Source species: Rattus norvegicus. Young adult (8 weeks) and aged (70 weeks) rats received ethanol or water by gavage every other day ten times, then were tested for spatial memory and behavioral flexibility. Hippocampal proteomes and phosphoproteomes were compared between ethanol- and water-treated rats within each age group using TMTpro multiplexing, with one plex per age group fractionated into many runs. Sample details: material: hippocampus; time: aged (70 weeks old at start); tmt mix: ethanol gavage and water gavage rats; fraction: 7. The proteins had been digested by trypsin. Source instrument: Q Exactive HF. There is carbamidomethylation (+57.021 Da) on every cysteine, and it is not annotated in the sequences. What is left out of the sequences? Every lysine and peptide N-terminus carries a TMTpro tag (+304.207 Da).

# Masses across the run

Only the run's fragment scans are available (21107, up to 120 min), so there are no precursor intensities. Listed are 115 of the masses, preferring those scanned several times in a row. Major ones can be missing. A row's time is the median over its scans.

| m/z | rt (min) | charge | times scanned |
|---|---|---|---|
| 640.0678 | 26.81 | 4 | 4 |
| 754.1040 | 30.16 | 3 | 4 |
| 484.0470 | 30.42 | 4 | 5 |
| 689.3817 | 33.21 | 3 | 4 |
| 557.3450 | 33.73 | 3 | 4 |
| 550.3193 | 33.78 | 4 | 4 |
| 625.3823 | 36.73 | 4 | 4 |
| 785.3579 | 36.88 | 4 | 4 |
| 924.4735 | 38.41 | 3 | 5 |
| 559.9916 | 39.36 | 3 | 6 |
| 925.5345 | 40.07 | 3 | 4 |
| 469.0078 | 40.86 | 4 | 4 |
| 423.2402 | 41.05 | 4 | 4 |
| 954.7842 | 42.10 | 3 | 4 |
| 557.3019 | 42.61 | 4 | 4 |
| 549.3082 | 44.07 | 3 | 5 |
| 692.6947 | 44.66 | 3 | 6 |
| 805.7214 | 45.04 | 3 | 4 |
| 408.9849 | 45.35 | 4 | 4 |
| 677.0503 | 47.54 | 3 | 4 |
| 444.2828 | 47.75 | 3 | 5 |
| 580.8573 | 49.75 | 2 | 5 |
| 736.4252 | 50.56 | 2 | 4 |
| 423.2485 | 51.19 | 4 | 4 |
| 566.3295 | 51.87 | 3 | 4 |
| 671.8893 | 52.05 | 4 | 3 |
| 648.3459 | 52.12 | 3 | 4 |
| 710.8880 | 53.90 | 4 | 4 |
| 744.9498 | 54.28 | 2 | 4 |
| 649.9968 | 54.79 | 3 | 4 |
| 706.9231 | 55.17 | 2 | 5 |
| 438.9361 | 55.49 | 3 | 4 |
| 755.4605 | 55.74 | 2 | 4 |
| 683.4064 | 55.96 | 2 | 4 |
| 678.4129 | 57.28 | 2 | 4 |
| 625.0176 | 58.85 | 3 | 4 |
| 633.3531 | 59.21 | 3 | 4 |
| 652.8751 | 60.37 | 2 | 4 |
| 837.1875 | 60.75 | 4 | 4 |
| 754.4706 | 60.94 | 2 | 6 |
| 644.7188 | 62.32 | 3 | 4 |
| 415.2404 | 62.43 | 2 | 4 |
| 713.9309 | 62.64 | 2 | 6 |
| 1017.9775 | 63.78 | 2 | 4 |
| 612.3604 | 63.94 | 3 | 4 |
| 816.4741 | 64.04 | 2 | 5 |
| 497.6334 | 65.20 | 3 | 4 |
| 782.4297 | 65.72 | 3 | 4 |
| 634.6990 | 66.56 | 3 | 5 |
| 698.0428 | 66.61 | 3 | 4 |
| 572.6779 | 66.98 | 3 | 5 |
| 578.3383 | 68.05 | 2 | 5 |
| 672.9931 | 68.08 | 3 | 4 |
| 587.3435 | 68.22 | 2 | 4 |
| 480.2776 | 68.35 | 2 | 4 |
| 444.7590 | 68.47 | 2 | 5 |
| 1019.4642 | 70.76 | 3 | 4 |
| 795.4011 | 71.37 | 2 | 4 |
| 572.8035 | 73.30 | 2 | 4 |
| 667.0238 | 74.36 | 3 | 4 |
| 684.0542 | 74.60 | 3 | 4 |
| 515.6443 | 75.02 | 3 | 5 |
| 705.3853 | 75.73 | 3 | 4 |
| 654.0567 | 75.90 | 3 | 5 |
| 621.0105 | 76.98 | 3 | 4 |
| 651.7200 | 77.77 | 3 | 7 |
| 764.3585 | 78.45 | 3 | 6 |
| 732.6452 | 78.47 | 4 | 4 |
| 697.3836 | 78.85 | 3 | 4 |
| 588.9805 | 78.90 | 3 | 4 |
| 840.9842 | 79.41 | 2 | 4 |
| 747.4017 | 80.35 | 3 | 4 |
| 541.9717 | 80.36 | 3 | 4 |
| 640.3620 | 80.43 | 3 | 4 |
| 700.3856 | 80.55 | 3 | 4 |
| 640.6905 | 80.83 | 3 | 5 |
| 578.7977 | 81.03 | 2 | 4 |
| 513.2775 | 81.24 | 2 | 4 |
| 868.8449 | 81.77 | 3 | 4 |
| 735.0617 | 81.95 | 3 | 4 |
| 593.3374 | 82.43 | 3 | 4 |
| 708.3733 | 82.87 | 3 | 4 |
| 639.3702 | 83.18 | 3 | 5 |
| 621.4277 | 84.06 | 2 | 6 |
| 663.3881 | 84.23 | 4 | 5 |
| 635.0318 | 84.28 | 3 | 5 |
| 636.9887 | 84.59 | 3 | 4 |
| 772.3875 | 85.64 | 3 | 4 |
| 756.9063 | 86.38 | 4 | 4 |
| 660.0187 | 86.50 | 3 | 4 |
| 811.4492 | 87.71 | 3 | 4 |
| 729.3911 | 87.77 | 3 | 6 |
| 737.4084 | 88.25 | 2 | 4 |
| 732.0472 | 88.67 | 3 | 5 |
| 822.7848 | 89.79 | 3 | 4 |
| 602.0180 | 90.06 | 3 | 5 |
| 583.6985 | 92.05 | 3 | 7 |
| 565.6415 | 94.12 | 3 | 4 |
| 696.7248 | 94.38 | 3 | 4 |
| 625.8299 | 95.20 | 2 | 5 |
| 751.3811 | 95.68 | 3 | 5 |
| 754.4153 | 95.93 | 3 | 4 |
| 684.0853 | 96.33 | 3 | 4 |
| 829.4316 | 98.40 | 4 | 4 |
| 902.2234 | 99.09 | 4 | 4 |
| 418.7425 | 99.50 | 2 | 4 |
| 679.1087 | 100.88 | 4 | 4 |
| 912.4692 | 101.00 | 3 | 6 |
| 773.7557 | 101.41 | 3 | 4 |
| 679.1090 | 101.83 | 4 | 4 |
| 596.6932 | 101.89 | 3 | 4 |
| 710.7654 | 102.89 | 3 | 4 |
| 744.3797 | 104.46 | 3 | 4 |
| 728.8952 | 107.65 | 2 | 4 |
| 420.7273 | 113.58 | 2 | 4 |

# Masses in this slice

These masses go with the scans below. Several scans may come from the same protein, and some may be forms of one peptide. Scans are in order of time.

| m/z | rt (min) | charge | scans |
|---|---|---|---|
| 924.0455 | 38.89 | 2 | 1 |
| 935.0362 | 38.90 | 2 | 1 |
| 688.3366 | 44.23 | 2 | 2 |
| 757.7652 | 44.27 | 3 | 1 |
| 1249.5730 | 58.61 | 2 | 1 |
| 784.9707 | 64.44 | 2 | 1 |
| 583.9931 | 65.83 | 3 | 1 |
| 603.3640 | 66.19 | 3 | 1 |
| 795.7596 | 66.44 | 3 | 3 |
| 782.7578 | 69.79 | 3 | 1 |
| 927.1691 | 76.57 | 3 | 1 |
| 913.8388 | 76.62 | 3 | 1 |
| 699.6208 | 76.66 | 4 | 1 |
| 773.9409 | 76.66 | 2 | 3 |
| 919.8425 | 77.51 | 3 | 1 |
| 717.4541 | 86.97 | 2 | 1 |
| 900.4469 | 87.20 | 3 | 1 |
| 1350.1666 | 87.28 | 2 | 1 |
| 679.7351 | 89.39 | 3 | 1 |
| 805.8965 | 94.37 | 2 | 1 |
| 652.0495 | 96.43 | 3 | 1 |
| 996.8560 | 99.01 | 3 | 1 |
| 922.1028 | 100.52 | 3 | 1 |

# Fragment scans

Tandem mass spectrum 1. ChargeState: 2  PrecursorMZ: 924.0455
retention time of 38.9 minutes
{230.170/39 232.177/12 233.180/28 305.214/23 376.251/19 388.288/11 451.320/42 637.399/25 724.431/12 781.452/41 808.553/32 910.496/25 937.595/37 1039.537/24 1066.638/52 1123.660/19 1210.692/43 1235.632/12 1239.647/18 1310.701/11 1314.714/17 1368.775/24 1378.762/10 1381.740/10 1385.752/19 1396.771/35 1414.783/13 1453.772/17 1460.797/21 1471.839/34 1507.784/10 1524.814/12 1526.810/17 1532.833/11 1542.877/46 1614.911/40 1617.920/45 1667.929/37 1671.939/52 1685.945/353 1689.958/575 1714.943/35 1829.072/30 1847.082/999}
Best candidate: AKEEGSWK [high]
Peak annotations: cleaved tag at 305.214 | b1 at 376.251 | y1 at 451.320 | y2 at 637.399 | y3 at 724.431 | y4 at 781.452 | b2 at 808.553 | y5 at 910.496 | b3 at 937.595 | y6 at 1039.537 | b4 at 1066.638 | b5 at 1123.660 | b6 at 1210.692 | a7 at 1368.775 | b7-H2O at 1378.762 | b7 at 1396.771 | y7 at 1471.839 | prec at 1847.082

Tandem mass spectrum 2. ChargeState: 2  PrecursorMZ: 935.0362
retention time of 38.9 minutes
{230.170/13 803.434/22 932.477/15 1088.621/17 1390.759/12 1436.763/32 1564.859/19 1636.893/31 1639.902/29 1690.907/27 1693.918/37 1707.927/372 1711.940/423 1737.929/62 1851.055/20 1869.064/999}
Best candidate: AKEEGSWK and a sodium ion in place of a proton (+21.982 Da), position not fixed by the fragments [low]
Peak annotations: y5 at 932.477 | b4 at 1088.621 | prec at 1869.064

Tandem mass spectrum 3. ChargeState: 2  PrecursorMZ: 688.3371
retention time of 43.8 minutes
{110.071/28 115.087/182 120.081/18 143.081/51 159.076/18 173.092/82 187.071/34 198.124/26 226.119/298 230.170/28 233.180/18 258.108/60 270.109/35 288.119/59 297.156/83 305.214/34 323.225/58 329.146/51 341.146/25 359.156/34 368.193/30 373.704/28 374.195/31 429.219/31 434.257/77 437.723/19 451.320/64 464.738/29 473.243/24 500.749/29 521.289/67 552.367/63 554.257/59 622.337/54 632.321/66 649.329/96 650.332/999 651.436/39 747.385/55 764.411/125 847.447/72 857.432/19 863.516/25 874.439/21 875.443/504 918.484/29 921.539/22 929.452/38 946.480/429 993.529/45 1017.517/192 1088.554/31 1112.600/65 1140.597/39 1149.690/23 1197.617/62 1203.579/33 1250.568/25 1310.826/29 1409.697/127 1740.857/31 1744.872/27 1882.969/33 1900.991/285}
Best candidate: no reliable match

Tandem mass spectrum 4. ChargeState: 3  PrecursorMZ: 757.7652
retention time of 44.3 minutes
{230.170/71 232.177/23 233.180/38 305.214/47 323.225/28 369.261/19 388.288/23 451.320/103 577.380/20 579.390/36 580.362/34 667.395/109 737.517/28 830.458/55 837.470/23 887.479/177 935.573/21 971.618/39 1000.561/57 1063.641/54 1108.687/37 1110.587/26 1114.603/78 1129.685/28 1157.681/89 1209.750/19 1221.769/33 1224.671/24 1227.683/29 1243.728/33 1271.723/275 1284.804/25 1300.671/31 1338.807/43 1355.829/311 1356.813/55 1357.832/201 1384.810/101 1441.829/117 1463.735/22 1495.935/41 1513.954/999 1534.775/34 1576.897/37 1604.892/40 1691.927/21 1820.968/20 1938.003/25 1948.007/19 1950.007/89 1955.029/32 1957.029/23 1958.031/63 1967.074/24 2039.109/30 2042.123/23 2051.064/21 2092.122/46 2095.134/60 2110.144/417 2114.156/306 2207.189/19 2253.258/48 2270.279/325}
Best candidate: KAYGENIGYSEK [high]
Peak annotations: cleaved tag at 305.214 | b1++ at 369.261 | y1 at 451.320 | y2 at 580.362 | y3 at 667.395 | b1 at 737.517 | y4 at 830.458 | y5 at 887.479 | b3 at 971.618 | y6 at 1000.561 | y7 at 1114.603 | a5 at 1129.685 | b5 at 1157.681 | a6 at 1243.728 | b6 at 1271.723 | y9 at 1300.671 | a7 at 1356.813 | b7 at 1384.810 | b8 at 1441.829 | y10 at 1463.735 | y11 at 1534.775 | a9 at 1576.897 | b9 at 1604.892 | b10 at 1691.927 | b11 at 1820.968

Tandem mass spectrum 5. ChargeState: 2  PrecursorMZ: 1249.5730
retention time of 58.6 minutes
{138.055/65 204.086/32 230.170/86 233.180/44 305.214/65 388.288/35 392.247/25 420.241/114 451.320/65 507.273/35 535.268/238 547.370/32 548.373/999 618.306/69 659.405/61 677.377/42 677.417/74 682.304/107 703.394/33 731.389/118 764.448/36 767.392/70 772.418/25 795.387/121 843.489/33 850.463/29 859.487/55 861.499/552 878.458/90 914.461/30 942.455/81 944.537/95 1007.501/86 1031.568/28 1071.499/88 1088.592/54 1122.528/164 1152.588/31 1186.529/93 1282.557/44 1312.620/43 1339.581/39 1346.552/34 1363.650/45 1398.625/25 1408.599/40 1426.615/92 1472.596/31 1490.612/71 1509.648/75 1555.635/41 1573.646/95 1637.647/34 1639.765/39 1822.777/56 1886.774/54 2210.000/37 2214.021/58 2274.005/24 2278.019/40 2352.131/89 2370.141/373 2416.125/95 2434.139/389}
Best candidate: DDM[Oxidation]IFEDCGSM[Oxidation]PSEPK [high]
Peak annotations: cleaved tag at 305.214 | a1 at 392.247 | b1 at 420.241 | y1 at 451.320 | a2 at 507.273 | b2 at 535.268 | y2 at 548.373 | b3-CH4SO at 618.306 | y3-H2O at 659.405 | y3 at 677.417 | b3 at 682.304 | b4-CH4SO at 731.389 | y4 at 764.448 | a4 at 767.392 | b4 at 795.387 | y5-H2O at 843.489 | y5 at 861.499 | b5-CH4SO at 878.458 | a5 at 914.461 | b5 at 942.455 | y6-CH4SO at 944.537 | b6-CH4SO at 1007.501 | y7-CH4SO at 1031.568 | b6 at 1071.499 | y8-CH4SO at 1088.592 | b7-CH4SO at 1122.528 | y8 at 1152.588 | b7 at 1186.529 | b8-CH4SO at 1282.557 | y9 at 1312.620 | b9-CH4SO at 1339.581 | b8 at 1346.552 | y10-CH4SO at 1363.650 | b10-CH4SO at 1426.615 | b10-H2O at 1472.596 | b10 at 1490.612 | b11-CH4SO at 1573.646 | b11 at 1637.647 | y12-CH4SO at 1639.765 | b14-CH4SO at 1886.774

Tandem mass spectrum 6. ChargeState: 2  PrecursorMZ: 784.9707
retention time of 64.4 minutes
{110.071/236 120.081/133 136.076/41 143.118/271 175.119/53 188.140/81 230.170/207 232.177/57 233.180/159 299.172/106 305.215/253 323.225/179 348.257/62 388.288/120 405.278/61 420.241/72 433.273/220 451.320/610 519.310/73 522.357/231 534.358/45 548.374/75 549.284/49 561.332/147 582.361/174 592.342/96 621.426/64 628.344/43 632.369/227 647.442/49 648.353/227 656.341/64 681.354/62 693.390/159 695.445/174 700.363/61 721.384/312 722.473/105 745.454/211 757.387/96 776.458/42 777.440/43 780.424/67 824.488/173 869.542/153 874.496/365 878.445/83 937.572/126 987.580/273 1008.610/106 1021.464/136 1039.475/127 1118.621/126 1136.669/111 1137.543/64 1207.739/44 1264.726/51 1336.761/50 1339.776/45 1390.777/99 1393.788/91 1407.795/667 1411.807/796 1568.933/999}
Best candidate: QQALELMK [high]
Peak annotations: cleaved tag at 305.215 | a1 at 405.278 | b1 at 433.273 | y1 at 451.320 | b2 at 561.332 | y2 at 582.361 | b3 at 632.369 | y3 at 695.445 | b4 at 745.454 | prec-NH3++ at 776.458 | y4 at 824.488 | b5 at 874.496 | y5 at 937.572 | b6 at 987.580 | y6 at 1008.610 | b7 at 1118.621 | y7 at 1136.669 | prec at 1568.933

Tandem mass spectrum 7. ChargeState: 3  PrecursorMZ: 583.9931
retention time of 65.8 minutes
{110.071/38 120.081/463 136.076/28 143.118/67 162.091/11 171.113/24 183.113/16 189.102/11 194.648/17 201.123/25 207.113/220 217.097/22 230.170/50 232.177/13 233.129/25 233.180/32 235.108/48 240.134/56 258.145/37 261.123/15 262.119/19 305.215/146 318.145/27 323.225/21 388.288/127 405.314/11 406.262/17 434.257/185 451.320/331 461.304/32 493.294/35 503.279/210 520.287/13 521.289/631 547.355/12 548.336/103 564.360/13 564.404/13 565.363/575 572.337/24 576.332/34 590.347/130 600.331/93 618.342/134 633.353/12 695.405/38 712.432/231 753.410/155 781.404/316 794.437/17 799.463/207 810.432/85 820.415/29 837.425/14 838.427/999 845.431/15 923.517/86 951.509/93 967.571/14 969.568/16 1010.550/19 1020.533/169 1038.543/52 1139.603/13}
Best candidate: ESPYGLSFNK [high]
Peak annotations: immonium F at 120.081 | immonium Y at 136.076 | GL-CO internal at 143.118 | GL internal at 171.113 | LS-H2O internal at 183.113 | LS internal at 201.123 | SF-CO internal at 207.113 | SF-H2O internal at 217.097 | PY-CO internal at 233.129 | SF internal at 235.108 | GLS-H2O internal at 240.134 | GLS internal at 258.145 | PY internal at 261.123 | FN internal at 262.119 | cleaved tag at 305.215 | PYG internal at 318.145 | a1 at 406.262 | b1 at 434.257 | y1 at 451.320 | a2 at 493.294 | b2-H2O at 503.279 | b2 at 521.289 | y2-H2O at 547.355 | y2-NH3 at 548.336 | y2 at 565.363 | a3 at 590.347 | b3-H2O at 600.331 | b3 at 618.342 | y3-NH3 at 695.405 | y3 at 712.432 | a4 at 753.410 | b4 at 781.404 | y4 at 799.463 | a5 at 810.432 | b5-H2O at 820.415 | b5 at 838.427 | a6 at 923.517 | b6 at 951.509 | y6 at 969.568 | a7 at 1010.550 | b7-H2O at 1020.533 | b7 at 1038.543

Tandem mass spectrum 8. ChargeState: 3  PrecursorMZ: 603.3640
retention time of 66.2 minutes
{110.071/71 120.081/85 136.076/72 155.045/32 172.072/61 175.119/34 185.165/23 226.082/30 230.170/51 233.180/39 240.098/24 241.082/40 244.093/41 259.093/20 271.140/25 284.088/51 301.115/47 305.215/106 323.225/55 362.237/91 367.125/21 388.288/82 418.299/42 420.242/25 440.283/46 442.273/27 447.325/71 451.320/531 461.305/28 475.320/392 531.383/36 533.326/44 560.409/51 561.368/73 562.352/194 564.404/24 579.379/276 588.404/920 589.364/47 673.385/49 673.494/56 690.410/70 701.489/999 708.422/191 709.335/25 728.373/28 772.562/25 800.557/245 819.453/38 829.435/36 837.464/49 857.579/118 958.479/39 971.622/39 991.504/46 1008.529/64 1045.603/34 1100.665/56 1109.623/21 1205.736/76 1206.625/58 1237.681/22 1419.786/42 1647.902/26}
Best candidate: GIILVGNEEQK [high]
Peak annotations: GN internal at 172.072 | NE-H2O internal at 226.082 | EE-H2O internal at 241.082 | NE internal at 244.093 | EE internal at 259.093 | VGN internal at 271.140 | GNE internal at 301.115 | cleaved tag at 305.215 | b1 at 362.237 | a2 at 447.325 | y1 at 451.320 | b2 at 475.320 | a3 at 560.409 | y2-H2O at 561.368 | y2-NH3 at 562.352 | y2 at 579.379 | b3 at 588.404 | a4 at 673.494 | y3-H2O at 690.410 | b4 at 701.489 | y3 at 708.422 | a5 at 772.562 | b5 at 800.557 | y4-H2O at 819.453 | y4 at 837.464 | b6 at 857.579 | b7 at 971.622 | y6-NH3 at 991.504 | y6 at 1008.529 | b8 at 1100.665

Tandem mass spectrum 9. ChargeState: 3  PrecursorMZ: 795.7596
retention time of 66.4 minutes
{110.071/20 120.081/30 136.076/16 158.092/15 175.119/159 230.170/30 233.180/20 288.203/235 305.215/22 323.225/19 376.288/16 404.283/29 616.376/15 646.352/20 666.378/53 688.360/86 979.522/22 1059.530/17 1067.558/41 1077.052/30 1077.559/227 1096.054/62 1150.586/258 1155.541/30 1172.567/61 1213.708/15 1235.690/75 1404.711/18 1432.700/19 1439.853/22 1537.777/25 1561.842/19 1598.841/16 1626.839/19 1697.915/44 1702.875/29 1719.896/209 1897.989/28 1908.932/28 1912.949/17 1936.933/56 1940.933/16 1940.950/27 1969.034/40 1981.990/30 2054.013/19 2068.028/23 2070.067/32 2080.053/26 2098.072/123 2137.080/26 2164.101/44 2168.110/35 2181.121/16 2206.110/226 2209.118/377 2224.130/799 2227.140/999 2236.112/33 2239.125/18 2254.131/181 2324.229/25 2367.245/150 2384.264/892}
Best candidate: VFDKDGNGYISAAELR, carrying a sodium ion in place of a proton (+21.982 Da) at an undetermined site [fairly high]
Peak annotations: immonium F at 120.081 | immonium Y at 136.076 | y1-NH3 at 158.092 | y1 at 175.119 | y2 at 288.203 | cleaved tag at 305.215 | a1 at 376.288 | b1 at 404.283 | y6 at 646.352 | b3 at 688.360 | y9 at 979.522 | y11 at 1150.586 | b5 at 1235.690 | a9 at 1598.841 | b9 at 1626.839 | y13 at 1697.915 | b12 at 1897.989 | b13 at 1969.034 | y15 at 1981.990 | a14 at 2070.067 | b14-H2O at 2080.053 | b14 at 2098.072

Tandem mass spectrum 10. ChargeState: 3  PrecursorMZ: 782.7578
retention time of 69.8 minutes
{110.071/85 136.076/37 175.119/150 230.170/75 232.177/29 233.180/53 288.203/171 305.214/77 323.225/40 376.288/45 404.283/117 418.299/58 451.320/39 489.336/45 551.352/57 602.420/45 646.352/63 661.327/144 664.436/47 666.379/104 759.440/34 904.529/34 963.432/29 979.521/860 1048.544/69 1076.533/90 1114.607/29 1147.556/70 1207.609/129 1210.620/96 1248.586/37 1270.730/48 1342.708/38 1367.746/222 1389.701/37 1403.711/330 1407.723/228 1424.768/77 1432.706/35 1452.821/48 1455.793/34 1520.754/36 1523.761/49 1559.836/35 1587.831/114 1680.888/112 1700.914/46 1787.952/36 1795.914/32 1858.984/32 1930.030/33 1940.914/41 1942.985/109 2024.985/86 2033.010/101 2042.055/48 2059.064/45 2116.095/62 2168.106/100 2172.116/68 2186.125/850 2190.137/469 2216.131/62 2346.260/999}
Compared with scan 9, the neutral mass is about 39.01 Da lighter. Shared peaks include that scan's b1, y1, y2, y6 and y9. Moved by the same mass: that scan's b9 to 1587.831, b12 to 1858.984, b13 to 1930.030, b14 to 2059.064, y15 to 1942.985.
Best candidate: VFDKDGN[Ammonia-loss]GYISAAELR [fairly high]
Peak annotations: immonium Y at 136.076 | y1 at 175.119 | y2 at 288.203 | cleaved tag at 305.214 | a1 at 376.288 | b1 at 404.283 | b2 at 551.352 | y6 at 646.352 | b3 at 666.379 | y7 at 759.440 | y9 at 979.521 | y10 at 1076.533 | y12 at 1248.586 | b6 at 1270.730 | b7 at 1367.746 | b8 at 1424.768 | a9 at 1559.836 | b9 at 1587.831 | y13 at 1680.888 | b10 at 1700.914 | b11 at 1787.952 | y14 at 1795.914 | b12 at 1858.984 | b13 at 1930.030 | y15 at 1942.985 | b14-NH3 at 2042.055 | b14 at 2059.064 | prec at 2346.260

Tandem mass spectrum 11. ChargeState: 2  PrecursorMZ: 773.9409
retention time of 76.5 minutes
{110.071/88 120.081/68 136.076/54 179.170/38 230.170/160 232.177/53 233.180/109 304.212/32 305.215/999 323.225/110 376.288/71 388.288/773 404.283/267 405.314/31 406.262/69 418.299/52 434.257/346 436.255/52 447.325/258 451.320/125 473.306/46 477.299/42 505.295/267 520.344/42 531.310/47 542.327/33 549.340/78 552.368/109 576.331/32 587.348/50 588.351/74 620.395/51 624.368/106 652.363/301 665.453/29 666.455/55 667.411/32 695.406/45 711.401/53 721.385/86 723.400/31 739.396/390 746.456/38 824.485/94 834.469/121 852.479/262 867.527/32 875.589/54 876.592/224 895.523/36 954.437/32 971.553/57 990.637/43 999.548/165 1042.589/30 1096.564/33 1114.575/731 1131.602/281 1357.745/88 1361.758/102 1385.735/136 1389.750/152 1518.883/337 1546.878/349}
Best candidate: EAFSLFD[Dehydrated]K [fairly high]
Peak annotations: immonium F at 120.081 | cleaved tag at 305.215 | a1 at 406.262 | b1 at 434.257 | y1 at 451.320 | a2 at 477.299 | b2 at 505.295 | y2-NH3 at 531.310 | a3 at 624.368 | b3 at 652.363 | y3 at 695.406 | a4 at 711.401 | b4-H2O at 721.385 | b4 at 739.396 | a5 at 824.485 | b5-H2O at 834.469 | b5 at 852.479 | y5 at 895.523 | a6 at 971.553 | b6 at 999.548 | y6 at 1042.589 | b7 at 1096.564 | prec at 1546.878

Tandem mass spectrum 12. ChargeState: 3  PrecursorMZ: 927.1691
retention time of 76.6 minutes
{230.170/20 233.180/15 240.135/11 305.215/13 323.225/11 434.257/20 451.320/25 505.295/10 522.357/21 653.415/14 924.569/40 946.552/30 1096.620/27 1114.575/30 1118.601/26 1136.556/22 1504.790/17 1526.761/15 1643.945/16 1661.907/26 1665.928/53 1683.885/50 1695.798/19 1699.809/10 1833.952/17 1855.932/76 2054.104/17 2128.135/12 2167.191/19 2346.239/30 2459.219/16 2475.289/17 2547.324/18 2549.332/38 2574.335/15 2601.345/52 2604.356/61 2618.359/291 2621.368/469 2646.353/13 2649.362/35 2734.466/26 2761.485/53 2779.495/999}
Best candidate: EAFSLFDKDGDGTITTK plus a sodium ion in place of a proton (+21.982 Da), site not determined [low]
Peak annotations: cleaved tag at 305.215 | b1 at 434.257 | y1 at 451.320 | b2 at 505.295 | y3 at 653.415 | y6 at 924.569 | b7 at 1114.575 | y8 at 1118.601 | b9 at 1661.907 | y10 at 1665.928 | b11 at 1855.932 | y14 at 2128.135 | y16 at 2346.239 | prec at 2779.495

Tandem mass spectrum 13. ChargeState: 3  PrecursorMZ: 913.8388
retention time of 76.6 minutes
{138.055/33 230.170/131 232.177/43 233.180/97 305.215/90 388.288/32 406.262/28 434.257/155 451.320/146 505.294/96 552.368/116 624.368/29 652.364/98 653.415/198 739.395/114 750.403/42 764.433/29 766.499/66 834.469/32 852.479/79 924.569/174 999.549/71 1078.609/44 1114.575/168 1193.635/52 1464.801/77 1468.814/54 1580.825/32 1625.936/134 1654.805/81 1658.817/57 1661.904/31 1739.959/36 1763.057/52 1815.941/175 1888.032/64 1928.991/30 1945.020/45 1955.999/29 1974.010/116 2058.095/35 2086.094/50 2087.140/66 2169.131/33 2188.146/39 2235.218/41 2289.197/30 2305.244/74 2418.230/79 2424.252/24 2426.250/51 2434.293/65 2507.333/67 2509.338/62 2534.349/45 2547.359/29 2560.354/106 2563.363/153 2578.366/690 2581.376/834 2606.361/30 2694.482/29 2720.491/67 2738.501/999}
Against scan 11, the neutral mass is about 1192.63 Da heavier. Recurring here: that scan's b1, b2, b3, b4, b5, b6 and y1. Shifted by that mass: that scan's b7 to 2289.197 (b16 here), y3 to 1888.032 (y12 here), y6 to 2235.218 (y15 here).
Best candidate: EAFSLFDKDGD[Dehydrated]GTITTK [fairly high]
Peak annotations: cleaved tag at 305.215 | a1 at 406.262 | b1 at 434.257 | y1 at 451.320 | b2 at 505.294 | y2 at 552.368 | a3 at 624.368 | b3 at 652.364 | y3 at 653.415 | b4 at 739.395 | y4 at 766.499 | b5-H2O at 834.469 | b5 at 852.479 | y6 at 924.569 | b6 at 999.549 | y8 at 1078.609 | b7 at 1114.575 | y9 at 1193.635 | y10 at 1625.936 | b9 at 1661.904 | b11 at 1815.941 | y12 at 1888.032 | b13-H2O at 1955.999 | b13 at 1974.010 | b15 at 2188.146 | y15 at 2235.218 | b16 at 2289.197

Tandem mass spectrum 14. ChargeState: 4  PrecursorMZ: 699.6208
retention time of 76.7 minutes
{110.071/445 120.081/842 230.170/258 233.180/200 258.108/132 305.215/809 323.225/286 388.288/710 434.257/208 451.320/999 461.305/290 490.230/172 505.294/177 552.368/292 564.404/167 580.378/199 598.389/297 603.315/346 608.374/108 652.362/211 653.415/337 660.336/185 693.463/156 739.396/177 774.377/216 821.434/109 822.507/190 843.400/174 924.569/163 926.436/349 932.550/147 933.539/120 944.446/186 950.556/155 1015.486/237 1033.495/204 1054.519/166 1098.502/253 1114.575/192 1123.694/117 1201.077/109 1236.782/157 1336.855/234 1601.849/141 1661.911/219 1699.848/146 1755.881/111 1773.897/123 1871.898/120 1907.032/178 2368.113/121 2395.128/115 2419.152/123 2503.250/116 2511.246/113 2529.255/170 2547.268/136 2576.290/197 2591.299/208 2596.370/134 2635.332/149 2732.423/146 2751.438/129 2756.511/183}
Compared with scan 13, this peptide measures about 55.96 Da heavier. Recurring here: that scan's b2, b3, b4, b7, y1, y2, y3 and y6. Moved by the same mass: scan 13's b11 to 1871.898.
Best candidate: EAFSLFDKDGDGTITTK with a calcium ion in place of two protons (+37.947 Da) (unlocalised) [fairly high]
Peak annotations: immonium F at 120.081 | cleaved tag at 305.215 | b1 at 434.257 | y1 at 451.320 | b2 at 505.294 | y2 at 552.368 | b3 at 652.362 | y3 at 653.415 | b4 at 739.396 | y6 at 924.569 | b13++ at 1015.486 | b7 at 1114.575 | b9 at 1699.848 | b11 at 1871.898

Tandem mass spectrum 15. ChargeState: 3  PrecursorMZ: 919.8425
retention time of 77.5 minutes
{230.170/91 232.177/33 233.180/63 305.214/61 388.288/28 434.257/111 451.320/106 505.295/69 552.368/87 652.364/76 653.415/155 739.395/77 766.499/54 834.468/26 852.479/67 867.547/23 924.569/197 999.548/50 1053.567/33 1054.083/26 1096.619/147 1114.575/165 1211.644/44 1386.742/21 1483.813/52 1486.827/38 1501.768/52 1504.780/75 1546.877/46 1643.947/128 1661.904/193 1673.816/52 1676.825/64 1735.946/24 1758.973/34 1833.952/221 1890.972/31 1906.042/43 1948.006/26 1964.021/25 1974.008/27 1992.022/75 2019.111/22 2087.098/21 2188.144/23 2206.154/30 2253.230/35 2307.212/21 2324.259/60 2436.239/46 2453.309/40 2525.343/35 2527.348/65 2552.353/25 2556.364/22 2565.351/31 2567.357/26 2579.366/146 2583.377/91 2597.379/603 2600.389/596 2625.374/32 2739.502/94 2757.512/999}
Compared with scan 13, this peptide measures about 18.01 Da heavier. Shared peaks include that scan's b6, b7, b9, y1, y2, y3, y4 and y6. Shifted by that mass: scan 13's b11 to 1833.952, b13 to 1992.022, b15 to 2206.154, b16 to 2307.212, y8 to 1096.619.
Best candidate: EAFSLFDKDGDGTITTK [high]
Peak annotations: cleaved tag at 305.214 | b1 at 434.257 | y1 at 451.320 | b2 at 505.295 | y2 at 552.368 | b3 at 652.364 | y3 at 653.415 | b4 at 739.395 | y4 at 766.499 | b5-H2O at 834.468 | b5 at 852.479 | y5 at 867.547 | y6 at 924.569 | b6 at 999.548 | y8 at 1096.619 | b7 at 1114.575 | y9 at 1211.644 | b8 at 1546.877 | y10 at 1643.947 | b9 at 1661.904 | y11 at 1758.973 | b11 at 1833.952 | b12 at 1890.972 | y12 at 1906.042 | a13 at 1964.021 | b13-H2O at 1974.008 | b13 at 1992.022 | y13 at 2019.111 | b14-H2O at 2087.098 | b15-H2O at 2188.144 | b15 at 2206.154 | y15 at 2253.230 | b16 at 2307.212 | y16 at 2324.259 | prec at 2757.512

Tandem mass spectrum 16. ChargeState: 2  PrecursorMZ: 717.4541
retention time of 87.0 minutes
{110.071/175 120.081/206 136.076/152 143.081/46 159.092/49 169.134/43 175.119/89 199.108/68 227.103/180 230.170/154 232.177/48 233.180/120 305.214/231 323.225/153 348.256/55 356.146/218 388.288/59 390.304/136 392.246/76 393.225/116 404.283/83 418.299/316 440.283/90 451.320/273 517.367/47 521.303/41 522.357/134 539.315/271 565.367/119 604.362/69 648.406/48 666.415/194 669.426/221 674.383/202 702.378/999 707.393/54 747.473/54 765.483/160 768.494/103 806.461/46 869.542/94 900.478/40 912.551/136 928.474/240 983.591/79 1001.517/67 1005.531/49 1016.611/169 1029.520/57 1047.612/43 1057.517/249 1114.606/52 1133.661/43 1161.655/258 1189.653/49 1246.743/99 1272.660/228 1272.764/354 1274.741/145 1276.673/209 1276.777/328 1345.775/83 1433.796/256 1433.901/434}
Best candidate: IFTVFAK [high]
Peak annotations: immonium F at 120.081 | cleaved tag at 305.214 | a1 at 390.304 | b1 at 418.299 | y1 at 451.320 | y2 at 522.357 | b2 at 565.367 | b3-H2O at 648.406 | b3 at 666.415 | y3 at 669.426 | b4-H2O at 747.473 | b4 at 765.483 | y4 at 768.494 | y5 at 869.542 | b5 at 912.551 | b6 at 983.591 | y6 at 1016.611 | prec at 1433.901

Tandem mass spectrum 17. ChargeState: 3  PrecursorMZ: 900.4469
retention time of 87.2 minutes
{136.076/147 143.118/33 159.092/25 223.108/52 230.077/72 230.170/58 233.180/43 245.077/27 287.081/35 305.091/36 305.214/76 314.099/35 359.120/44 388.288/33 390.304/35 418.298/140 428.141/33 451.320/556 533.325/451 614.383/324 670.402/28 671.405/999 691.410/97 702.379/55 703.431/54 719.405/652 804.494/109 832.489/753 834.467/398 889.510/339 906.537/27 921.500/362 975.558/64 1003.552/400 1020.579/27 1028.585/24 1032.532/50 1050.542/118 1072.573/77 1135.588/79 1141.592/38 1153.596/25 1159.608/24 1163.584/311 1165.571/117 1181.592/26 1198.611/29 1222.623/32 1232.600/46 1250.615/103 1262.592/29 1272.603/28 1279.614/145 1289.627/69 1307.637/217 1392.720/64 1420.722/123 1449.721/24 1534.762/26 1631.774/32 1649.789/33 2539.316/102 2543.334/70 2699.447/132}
Best candidate: LDWLGNCSGLNDESYGYK [high]
Peak annotations: immonium Y at 136.076 | immonium W at 159.092 | ND internal at 230.077 | DE internal at 245.077 | CSG-H2O internal at 287.081 | CSG internal at 305.091 | cleaved tag at 305.214 | NDE internal at 359.120 | a1 at 390.304 | b1 at 418.298 | y1 at 451.320 | b2 at 533.325 | y2 at 614.383 | y3 at 671.405 | a3 at 691.410 | b3 at 719.405 | a4 at 804.494 | b4 at 832.489 | y4 at 834.467 | b5 at 889.510 | y5 at 921.500 | a6 at 975.558 | b6 at 1003.552 | y6-H2O at 1032.532 | y6 at 1050.542 | a7 at 1135.588 | b7 at 1163.584 | y7 at 1165.571 | a8 at 1222.623 | b8-H2O at 1232.600 | b8 at 1250.615 | y8-NH3 at 1262.592 | y8 at 1279.614 | b9-H2O at 1289.627 | b9 at 1307.637 | a10 at 1392.720 | b10 at 1420.722 | y10 at 1449.721 | b11 at 1534.762 | b12-H2O at 1631.774 | b12 at 1649.789

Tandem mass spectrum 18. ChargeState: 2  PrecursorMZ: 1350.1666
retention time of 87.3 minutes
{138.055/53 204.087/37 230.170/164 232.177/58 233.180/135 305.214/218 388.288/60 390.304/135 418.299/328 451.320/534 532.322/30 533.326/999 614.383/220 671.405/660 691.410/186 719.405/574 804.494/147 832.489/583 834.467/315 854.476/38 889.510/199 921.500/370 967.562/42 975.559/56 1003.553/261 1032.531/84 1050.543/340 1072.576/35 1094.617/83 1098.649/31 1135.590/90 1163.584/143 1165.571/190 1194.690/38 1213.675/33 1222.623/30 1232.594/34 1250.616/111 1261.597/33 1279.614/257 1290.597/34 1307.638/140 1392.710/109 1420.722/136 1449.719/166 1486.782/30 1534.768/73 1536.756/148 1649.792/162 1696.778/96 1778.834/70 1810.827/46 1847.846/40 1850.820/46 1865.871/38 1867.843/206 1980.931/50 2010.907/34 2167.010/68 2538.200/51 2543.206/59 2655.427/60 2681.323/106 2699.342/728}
The same neutral mass as scan 17, at another charge and at about the same time. Shared peaks include that scan's y2, y3, y4, y5, y6, y7, y8 and y10.
Best candidate: LDWLGNCSGLNDESYGYK [high]
Peak annotations: cleaved tag at 305.214 | a1 at 390.304 | b1 at 418.299 | y1 at 451.320 | b2 at 533.326 | y2 at 614.383 | y3 at 671.405 | a3 at 691.410 | b3 at 719.405 | a4 at 804.494 | b4 at 832.489 | y4 at 834.467 | b5 at 889.510 | y5 at 921.500 | a6 at 975.559 | b6 at 1003.553 | y6-H2O at 1032.531 | y6 at 1050.543 | a7 at 1135.590 | b7 at 1163.584 | y7 at 1165.571 | a8 at 1222.623 | b8 at 1250.616 | y8-H2O at 1261.597 | y8 at 1279.614 | b9 at 1307.638 | b10 at 1420.722 | y10 at 1449.719 | b11 at 1534.768 | y11 at 1536.756 | b12 at 1649.792 | y12 at 1696.778 | b13 at 1778.834 | y13 at 1810.827 | b14-H2O at 1847.846 | y14-NH3 at 1850.820 | b14 at 1865.871 | y14 at 1867.843 | y15 at 1980.931 | b15-H2O at 2010.907 | y16 at 2167.010 | prec at 2699.342

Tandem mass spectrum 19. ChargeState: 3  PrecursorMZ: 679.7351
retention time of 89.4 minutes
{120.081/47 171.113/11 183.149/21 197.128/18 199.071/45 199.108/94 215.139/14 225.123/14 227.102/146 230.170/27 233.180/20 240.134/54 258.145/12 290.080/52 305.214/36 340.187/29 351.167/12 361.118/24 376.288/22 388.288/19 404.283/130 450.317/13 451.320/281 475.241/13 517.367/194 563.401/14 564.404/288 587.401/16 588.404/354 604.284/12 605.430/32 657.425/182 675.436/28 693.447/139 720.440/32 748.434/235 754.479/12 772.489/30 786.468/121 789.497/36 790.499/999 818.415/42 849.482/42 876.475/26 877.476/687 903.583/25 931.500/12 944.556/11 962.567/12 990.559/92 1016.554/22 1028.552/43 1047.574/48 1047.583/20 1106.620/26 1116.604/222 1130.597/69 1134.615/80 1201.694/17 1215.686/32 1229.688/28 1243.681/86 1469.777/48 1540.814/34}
Best candidate: VIACELGSLPELK [high]
Peak annotations: LG internal at 171.113 | PE-CO internal at 199.108 | PE internal at 227.102 | LGS-H2O internal at 240.134 | LGS internal at 258.145 | CE internal at 290.080 | cleaved tag at 305.214 | LPE internal at 340.187 | ACE internal at 361.118 | a1 at 376.288 | b1 at 404.283 | y1 at 451.320 | b2 at 517.367 | y2 at 564.404 | b3 at 588.404 | y3-H2O at 675.436 | y3 at 693.447 | a4 at 720.440 | b4 at 748.434 | y4-H2O at 772.489 | y4 at 790.499 | a5 at 849.482 | b5 at 877.476 | y5 at 903.583 | a6 at 962.567 | b6 at 990.559 | b7 at 1047.583 | a8 at 1106.620 | b8-H2O at 1116.604 | b8 at 1134.615 | b9-H2O at 1229.688

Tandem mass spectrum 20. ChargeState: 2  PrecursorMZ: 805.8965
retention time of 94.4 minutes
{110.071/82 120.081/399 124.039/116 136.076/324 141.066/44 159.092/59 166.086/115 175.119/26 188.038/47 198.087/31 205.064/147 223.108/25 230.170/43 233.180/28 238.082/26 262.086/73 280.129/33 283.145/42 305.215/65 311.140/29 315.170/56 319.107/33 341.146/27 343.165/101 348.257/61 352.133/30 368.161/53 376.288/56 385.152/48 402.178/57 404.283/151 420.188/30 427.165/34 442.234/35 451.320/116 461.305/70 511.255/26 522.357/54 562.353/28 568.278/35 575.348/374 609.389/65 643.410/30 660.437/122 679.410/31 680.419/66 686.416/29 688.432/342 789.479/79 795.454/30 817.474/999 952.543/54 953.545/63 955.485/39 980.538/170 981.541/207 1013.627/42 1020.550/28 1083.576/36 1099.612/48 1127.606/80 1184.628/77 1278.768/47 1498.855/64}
Best candidate: VGNIEYFGM[Oxidation]GGF [high]
Peak annotations: immonium F at 120.081 | immonium Y at 136.076 | y1 at 166.086 | GM[Oxidation] internal at 205.064 | y2 at 223.108 | GM[Oxidation]G internal at 262.086 | y3 at 280.129 | YF-CO internal at 283.145 | cleaved tag at 305.215 | YF internal at 311.140 | GM[Oxidation]GG internal at 319.107 | FGM[Oxidation] internal at 352.133 | YFG internal at 368.161 | a1 at 376.288 | b1 at 404.283 | y5-CH4SO at 420.188 | y4 at 427.165 | b2 at 461.305 | b3 at 575.348 | a4 at 660.437 | b4 at 688.432 | a5 at 789.479 | b5 at 817.474 | a6 at 952.543 | a6 13C at 953.545 | b6 at 980.538 | b6 13C at 981.541 | a7 at 1099.612 | b7 at 1127.606 | b8 at 1184.628

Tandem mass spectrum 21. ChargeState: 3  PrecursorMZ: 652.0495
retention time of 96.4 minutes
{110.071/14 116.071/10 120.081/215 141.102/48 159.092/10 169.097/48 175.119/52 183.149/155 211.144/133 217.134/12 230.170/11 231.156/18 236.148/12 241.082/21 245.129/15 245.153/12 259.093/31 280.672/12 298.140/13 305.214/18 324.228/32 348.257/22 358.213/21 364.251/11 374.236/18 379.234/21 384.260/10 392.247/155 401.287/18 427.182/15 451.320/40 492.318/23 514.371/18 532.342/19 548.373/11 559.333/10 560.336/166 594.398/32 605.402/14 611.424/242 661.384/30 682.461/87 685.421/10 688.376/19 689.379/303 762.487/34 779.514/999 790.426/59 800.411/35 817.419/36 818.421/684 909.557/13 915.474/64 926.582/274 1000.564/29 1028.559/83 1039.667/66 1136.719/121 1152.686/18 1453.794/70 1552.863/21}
Best candidate: SPAEEPLFPAPLLLR [high]
Peak annotations: immonium F at 120.081 | PA-CO internal at 141.102 | PA internal at 169.097 | y1 at 175.119 | PL-CO internal at 183.149 | PL internal at 211.144 | FP-CO internal at 217.134 | EE-H2O internal at 241.082 | FP internal at 245.129 | EE internal at 259.093 | PAE internal at 298.140 | cleaved tag at 305.214 | PLL internal at 324.228 | PLF internal at 358.213 | a1 at 364.251 | PAPL internal at 379.234 | y3-NH3 at 384.260 | b1 at 392.247 | y3 at 401.287 | PAEE internal at 427.182 | PAPLL internal at 492.318 | y4 at 514.371 | a3 at 532.342 | b3 at 560.336 | y5-NH3 at 594.398 | PAPLLL internal at 605.402 | y5 at 611.424 | a4 at 661.384 | y6 at 682.461 | b4 at 689.379 | y7-NH3 at 762.487 | y7 at 779.514 | a5 at 790.426 | b5-H2O at 800.411 | b5 at 818.421 | y8-NH3 at 909.557 | b6 at 915.474 | y8 at 926.582 | a7 at 1000.564 | b7 at 1028.559 | y9 at 1039.667 | y10 at 1136.719

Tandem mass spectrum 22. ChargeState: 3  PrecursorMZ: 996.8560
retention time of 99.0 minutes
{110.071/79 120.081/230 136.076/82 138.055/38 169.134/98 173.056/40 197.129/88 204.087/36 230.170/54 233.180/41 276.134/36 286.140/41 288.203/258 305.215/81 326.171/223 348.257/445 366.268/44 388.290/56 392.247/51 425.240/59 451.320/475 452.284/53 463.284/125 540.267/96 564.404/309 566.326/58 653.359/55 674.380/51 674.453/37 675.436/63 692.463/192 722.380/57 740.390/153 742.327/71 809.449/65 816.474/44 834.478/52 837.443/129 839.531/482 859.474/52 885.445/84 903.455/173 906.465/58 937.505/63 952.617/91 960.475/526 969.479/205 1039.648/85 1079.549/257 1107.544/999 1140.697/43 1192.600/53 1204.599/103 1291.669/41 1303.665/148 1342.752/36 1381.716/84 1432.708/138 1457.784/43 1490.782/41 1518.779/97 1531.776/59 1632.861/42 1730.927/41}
Best candidate: FNSSYGFPVEVDSDTSIFQLK [high]
Peak annotations: immonium F at 120.081 | immonium Y at 136.076 | PV-CO internal at 169.134 | PV internal at 197.129 | FQ internal at 276.134 | cleaved tag at 305.215 | PVE internal at 326.171 | PVEV internal at 425.240 | y1 at 451.320 | b1 at 452.284 | PVEVD internal at 540.267 | y2 at 564.404 | b2 at 566.326 | b3 at 653.359 | y3-H2O at 674.453 | y3-NH3 at 675.436 | y3 at 692.463 | b4-H2O at 722.380 | b4 at 740.390 | y4 at 839.531 | b5-H2O at 885.445 | b5 at 903.455 | y5 at 952.617 | b6 at 960.475 | y6 at 1039.648 | a7 at 1079.549 | b7 at 1107.544 | y7 at 1140.697 | b8 at 1204.599 | b9 at 1303.665 | y9 at 1342.752 | b10 at 1432.708 | y10 at 1457.784 | b11 at 1531.776

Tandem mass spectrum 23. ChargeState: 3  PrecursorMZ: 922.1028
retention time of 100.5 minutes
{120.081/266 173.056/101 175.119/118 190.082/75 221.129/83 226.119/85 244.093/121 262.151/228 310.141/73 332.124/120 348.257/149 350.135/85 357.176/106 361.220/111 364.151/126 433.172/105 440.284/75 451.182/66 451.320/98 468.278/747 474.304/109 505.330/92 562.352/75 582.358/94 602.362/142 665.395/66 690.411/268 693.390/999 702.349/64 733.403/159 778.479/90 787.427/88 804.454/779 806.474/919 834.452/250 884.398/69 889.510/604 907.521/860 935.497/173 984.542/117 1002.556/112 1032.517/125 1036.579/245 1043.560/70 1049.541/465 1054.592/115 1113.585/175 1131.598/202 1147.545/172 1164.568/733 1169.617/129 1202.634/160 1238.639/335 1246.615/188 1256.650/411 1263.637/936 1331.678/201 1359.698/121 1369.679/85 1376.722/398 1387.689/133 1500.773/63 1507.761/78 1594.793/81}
Best candidate: SLGQNPTEAELQDMINEVDADGN [fairly high]
Peak annotations: y2-NH3 at 173.056 | y2 at 190.082 | b2 at 505.330 | b3 at 562.352 | b4 at 690.411 | b5-NH3 at 787.427 | b5 at 804.454 | b7-H2O at 984.542 | b7 at 1002.556 | b8-H2O at 1113.585 | b8 at 1131.598 | b9 at 1202.634 | b10 at 1331.678

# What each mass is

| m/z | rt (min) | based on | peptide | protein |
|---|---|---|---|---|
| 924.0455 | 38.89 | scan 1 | AKEEGSWK | Atp1b1 |
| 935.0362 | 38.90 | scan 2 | AKEEGSWK with a sodium ion in place of a proton (+21.982 Da) (unlocalised) (only a guess) | Atp1b1, if the peptide is right |
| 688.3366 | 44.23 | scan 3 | no label | - |
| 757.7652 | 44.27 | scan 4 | KAYGENIGYSEK | Atp1b1 |
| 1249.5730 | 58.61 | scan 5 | DDM[Oxidation]IFEDCGSM[Oxidation]PSEPK | Atp1b1 |
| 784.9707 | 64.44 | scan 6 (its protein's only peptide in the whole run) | QQALELMK | Btd (rests on one peptide) |
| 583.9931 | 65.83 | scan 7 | ESPYGLSFNK | Tjp1 |
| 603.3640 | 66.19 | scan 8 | GIILVGNEEQK | Acad9 |
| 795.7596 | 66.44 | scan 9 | VFDKDGNGYISAAELR with a sodium ion in place of a proton (+21.982 Da) (unlocalised) | Calm1 |
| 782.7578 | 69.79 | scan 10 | VFDKDGN[Ammonia-loss]GYISAAELR | Calm1 |
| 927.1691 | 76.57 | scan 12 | EAFSLFDKDGDGTITTK and a sodium ion in place of a proton (+21.982 Da), position not fixed by the fragments (only a guess) | Calm1, if the peptide is right |
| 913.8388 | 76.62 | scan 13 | EAFSLFDKDGD[Dehydrated]GTITTK | Calm1 |
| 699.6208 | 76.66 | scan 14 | EAFSLFDKDGDGTITTK with a calcium ion in place of two protons (+37.947 Da) (unlocalised) | Calm1 |
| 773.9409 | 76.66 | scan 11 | EAFSLFD[Dehydrated]K | Calm1 (or a close relative) |
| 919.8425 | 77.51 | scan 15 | EAFSLFDKDGDGTITTK | Calm1 |
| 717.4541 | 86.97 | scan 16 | IFTVFAK | Acad9 (or a close relative) |
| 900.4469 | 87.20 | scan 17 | LDWLGNCSGLNDESYGYK | Atp1b1 |
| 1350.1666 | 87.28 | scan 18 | LDWLGNCSGLNDESYGYK | Atp1b1 |
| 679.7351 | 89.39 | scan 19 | VIACELGSLPELK | Lars1 |
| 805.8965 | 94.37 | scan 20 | VGNIEYFGM[Oxidation]GGF | Atp1b1 |
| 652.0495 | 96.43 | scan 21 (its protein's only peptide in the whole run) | SPAEEPLFPAPLLLR | Mical3 (rests on one peptide) |
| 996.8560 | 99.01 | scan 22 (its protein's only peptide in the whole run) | FNSSYGFPVEVDSDTSIFQLK | Prkn (rests on one peptide) |
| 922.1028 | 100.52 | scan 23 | SLGQNPTEAELQDMINEVDADGN | Calm1 |

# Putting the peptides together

- Scans 1, 4, 5, 17, 18 and 20: 5 peptides of Sodium/potassium-transporting ATPase subunit beta-1 (Atp1b1, P07340). These scans cover residues 6-13, 119-134, 153-170, 225-236 and 278-289 of its 304 residues. Scan 2 may belong here too.
- Scans 8 and 16: 2 peptides of Complex I assembly factor ACAD9, mitochondrial (Acad9, B1WC61). These scans cover residues 156-166 and 226-232 of its 625 residues. 1 of the peptides could also come from a close relative.
- Scans 9, 10, 11, 13, 14, 15 and 23: 4 peptides of Calmodulin-1 (Calm1, P0DP29). These scans cover residues 15-31, 39-61 and 92-107 of its 149 residues. 1 of the peptides could also come from a close relative. Scan 12 may belong here too.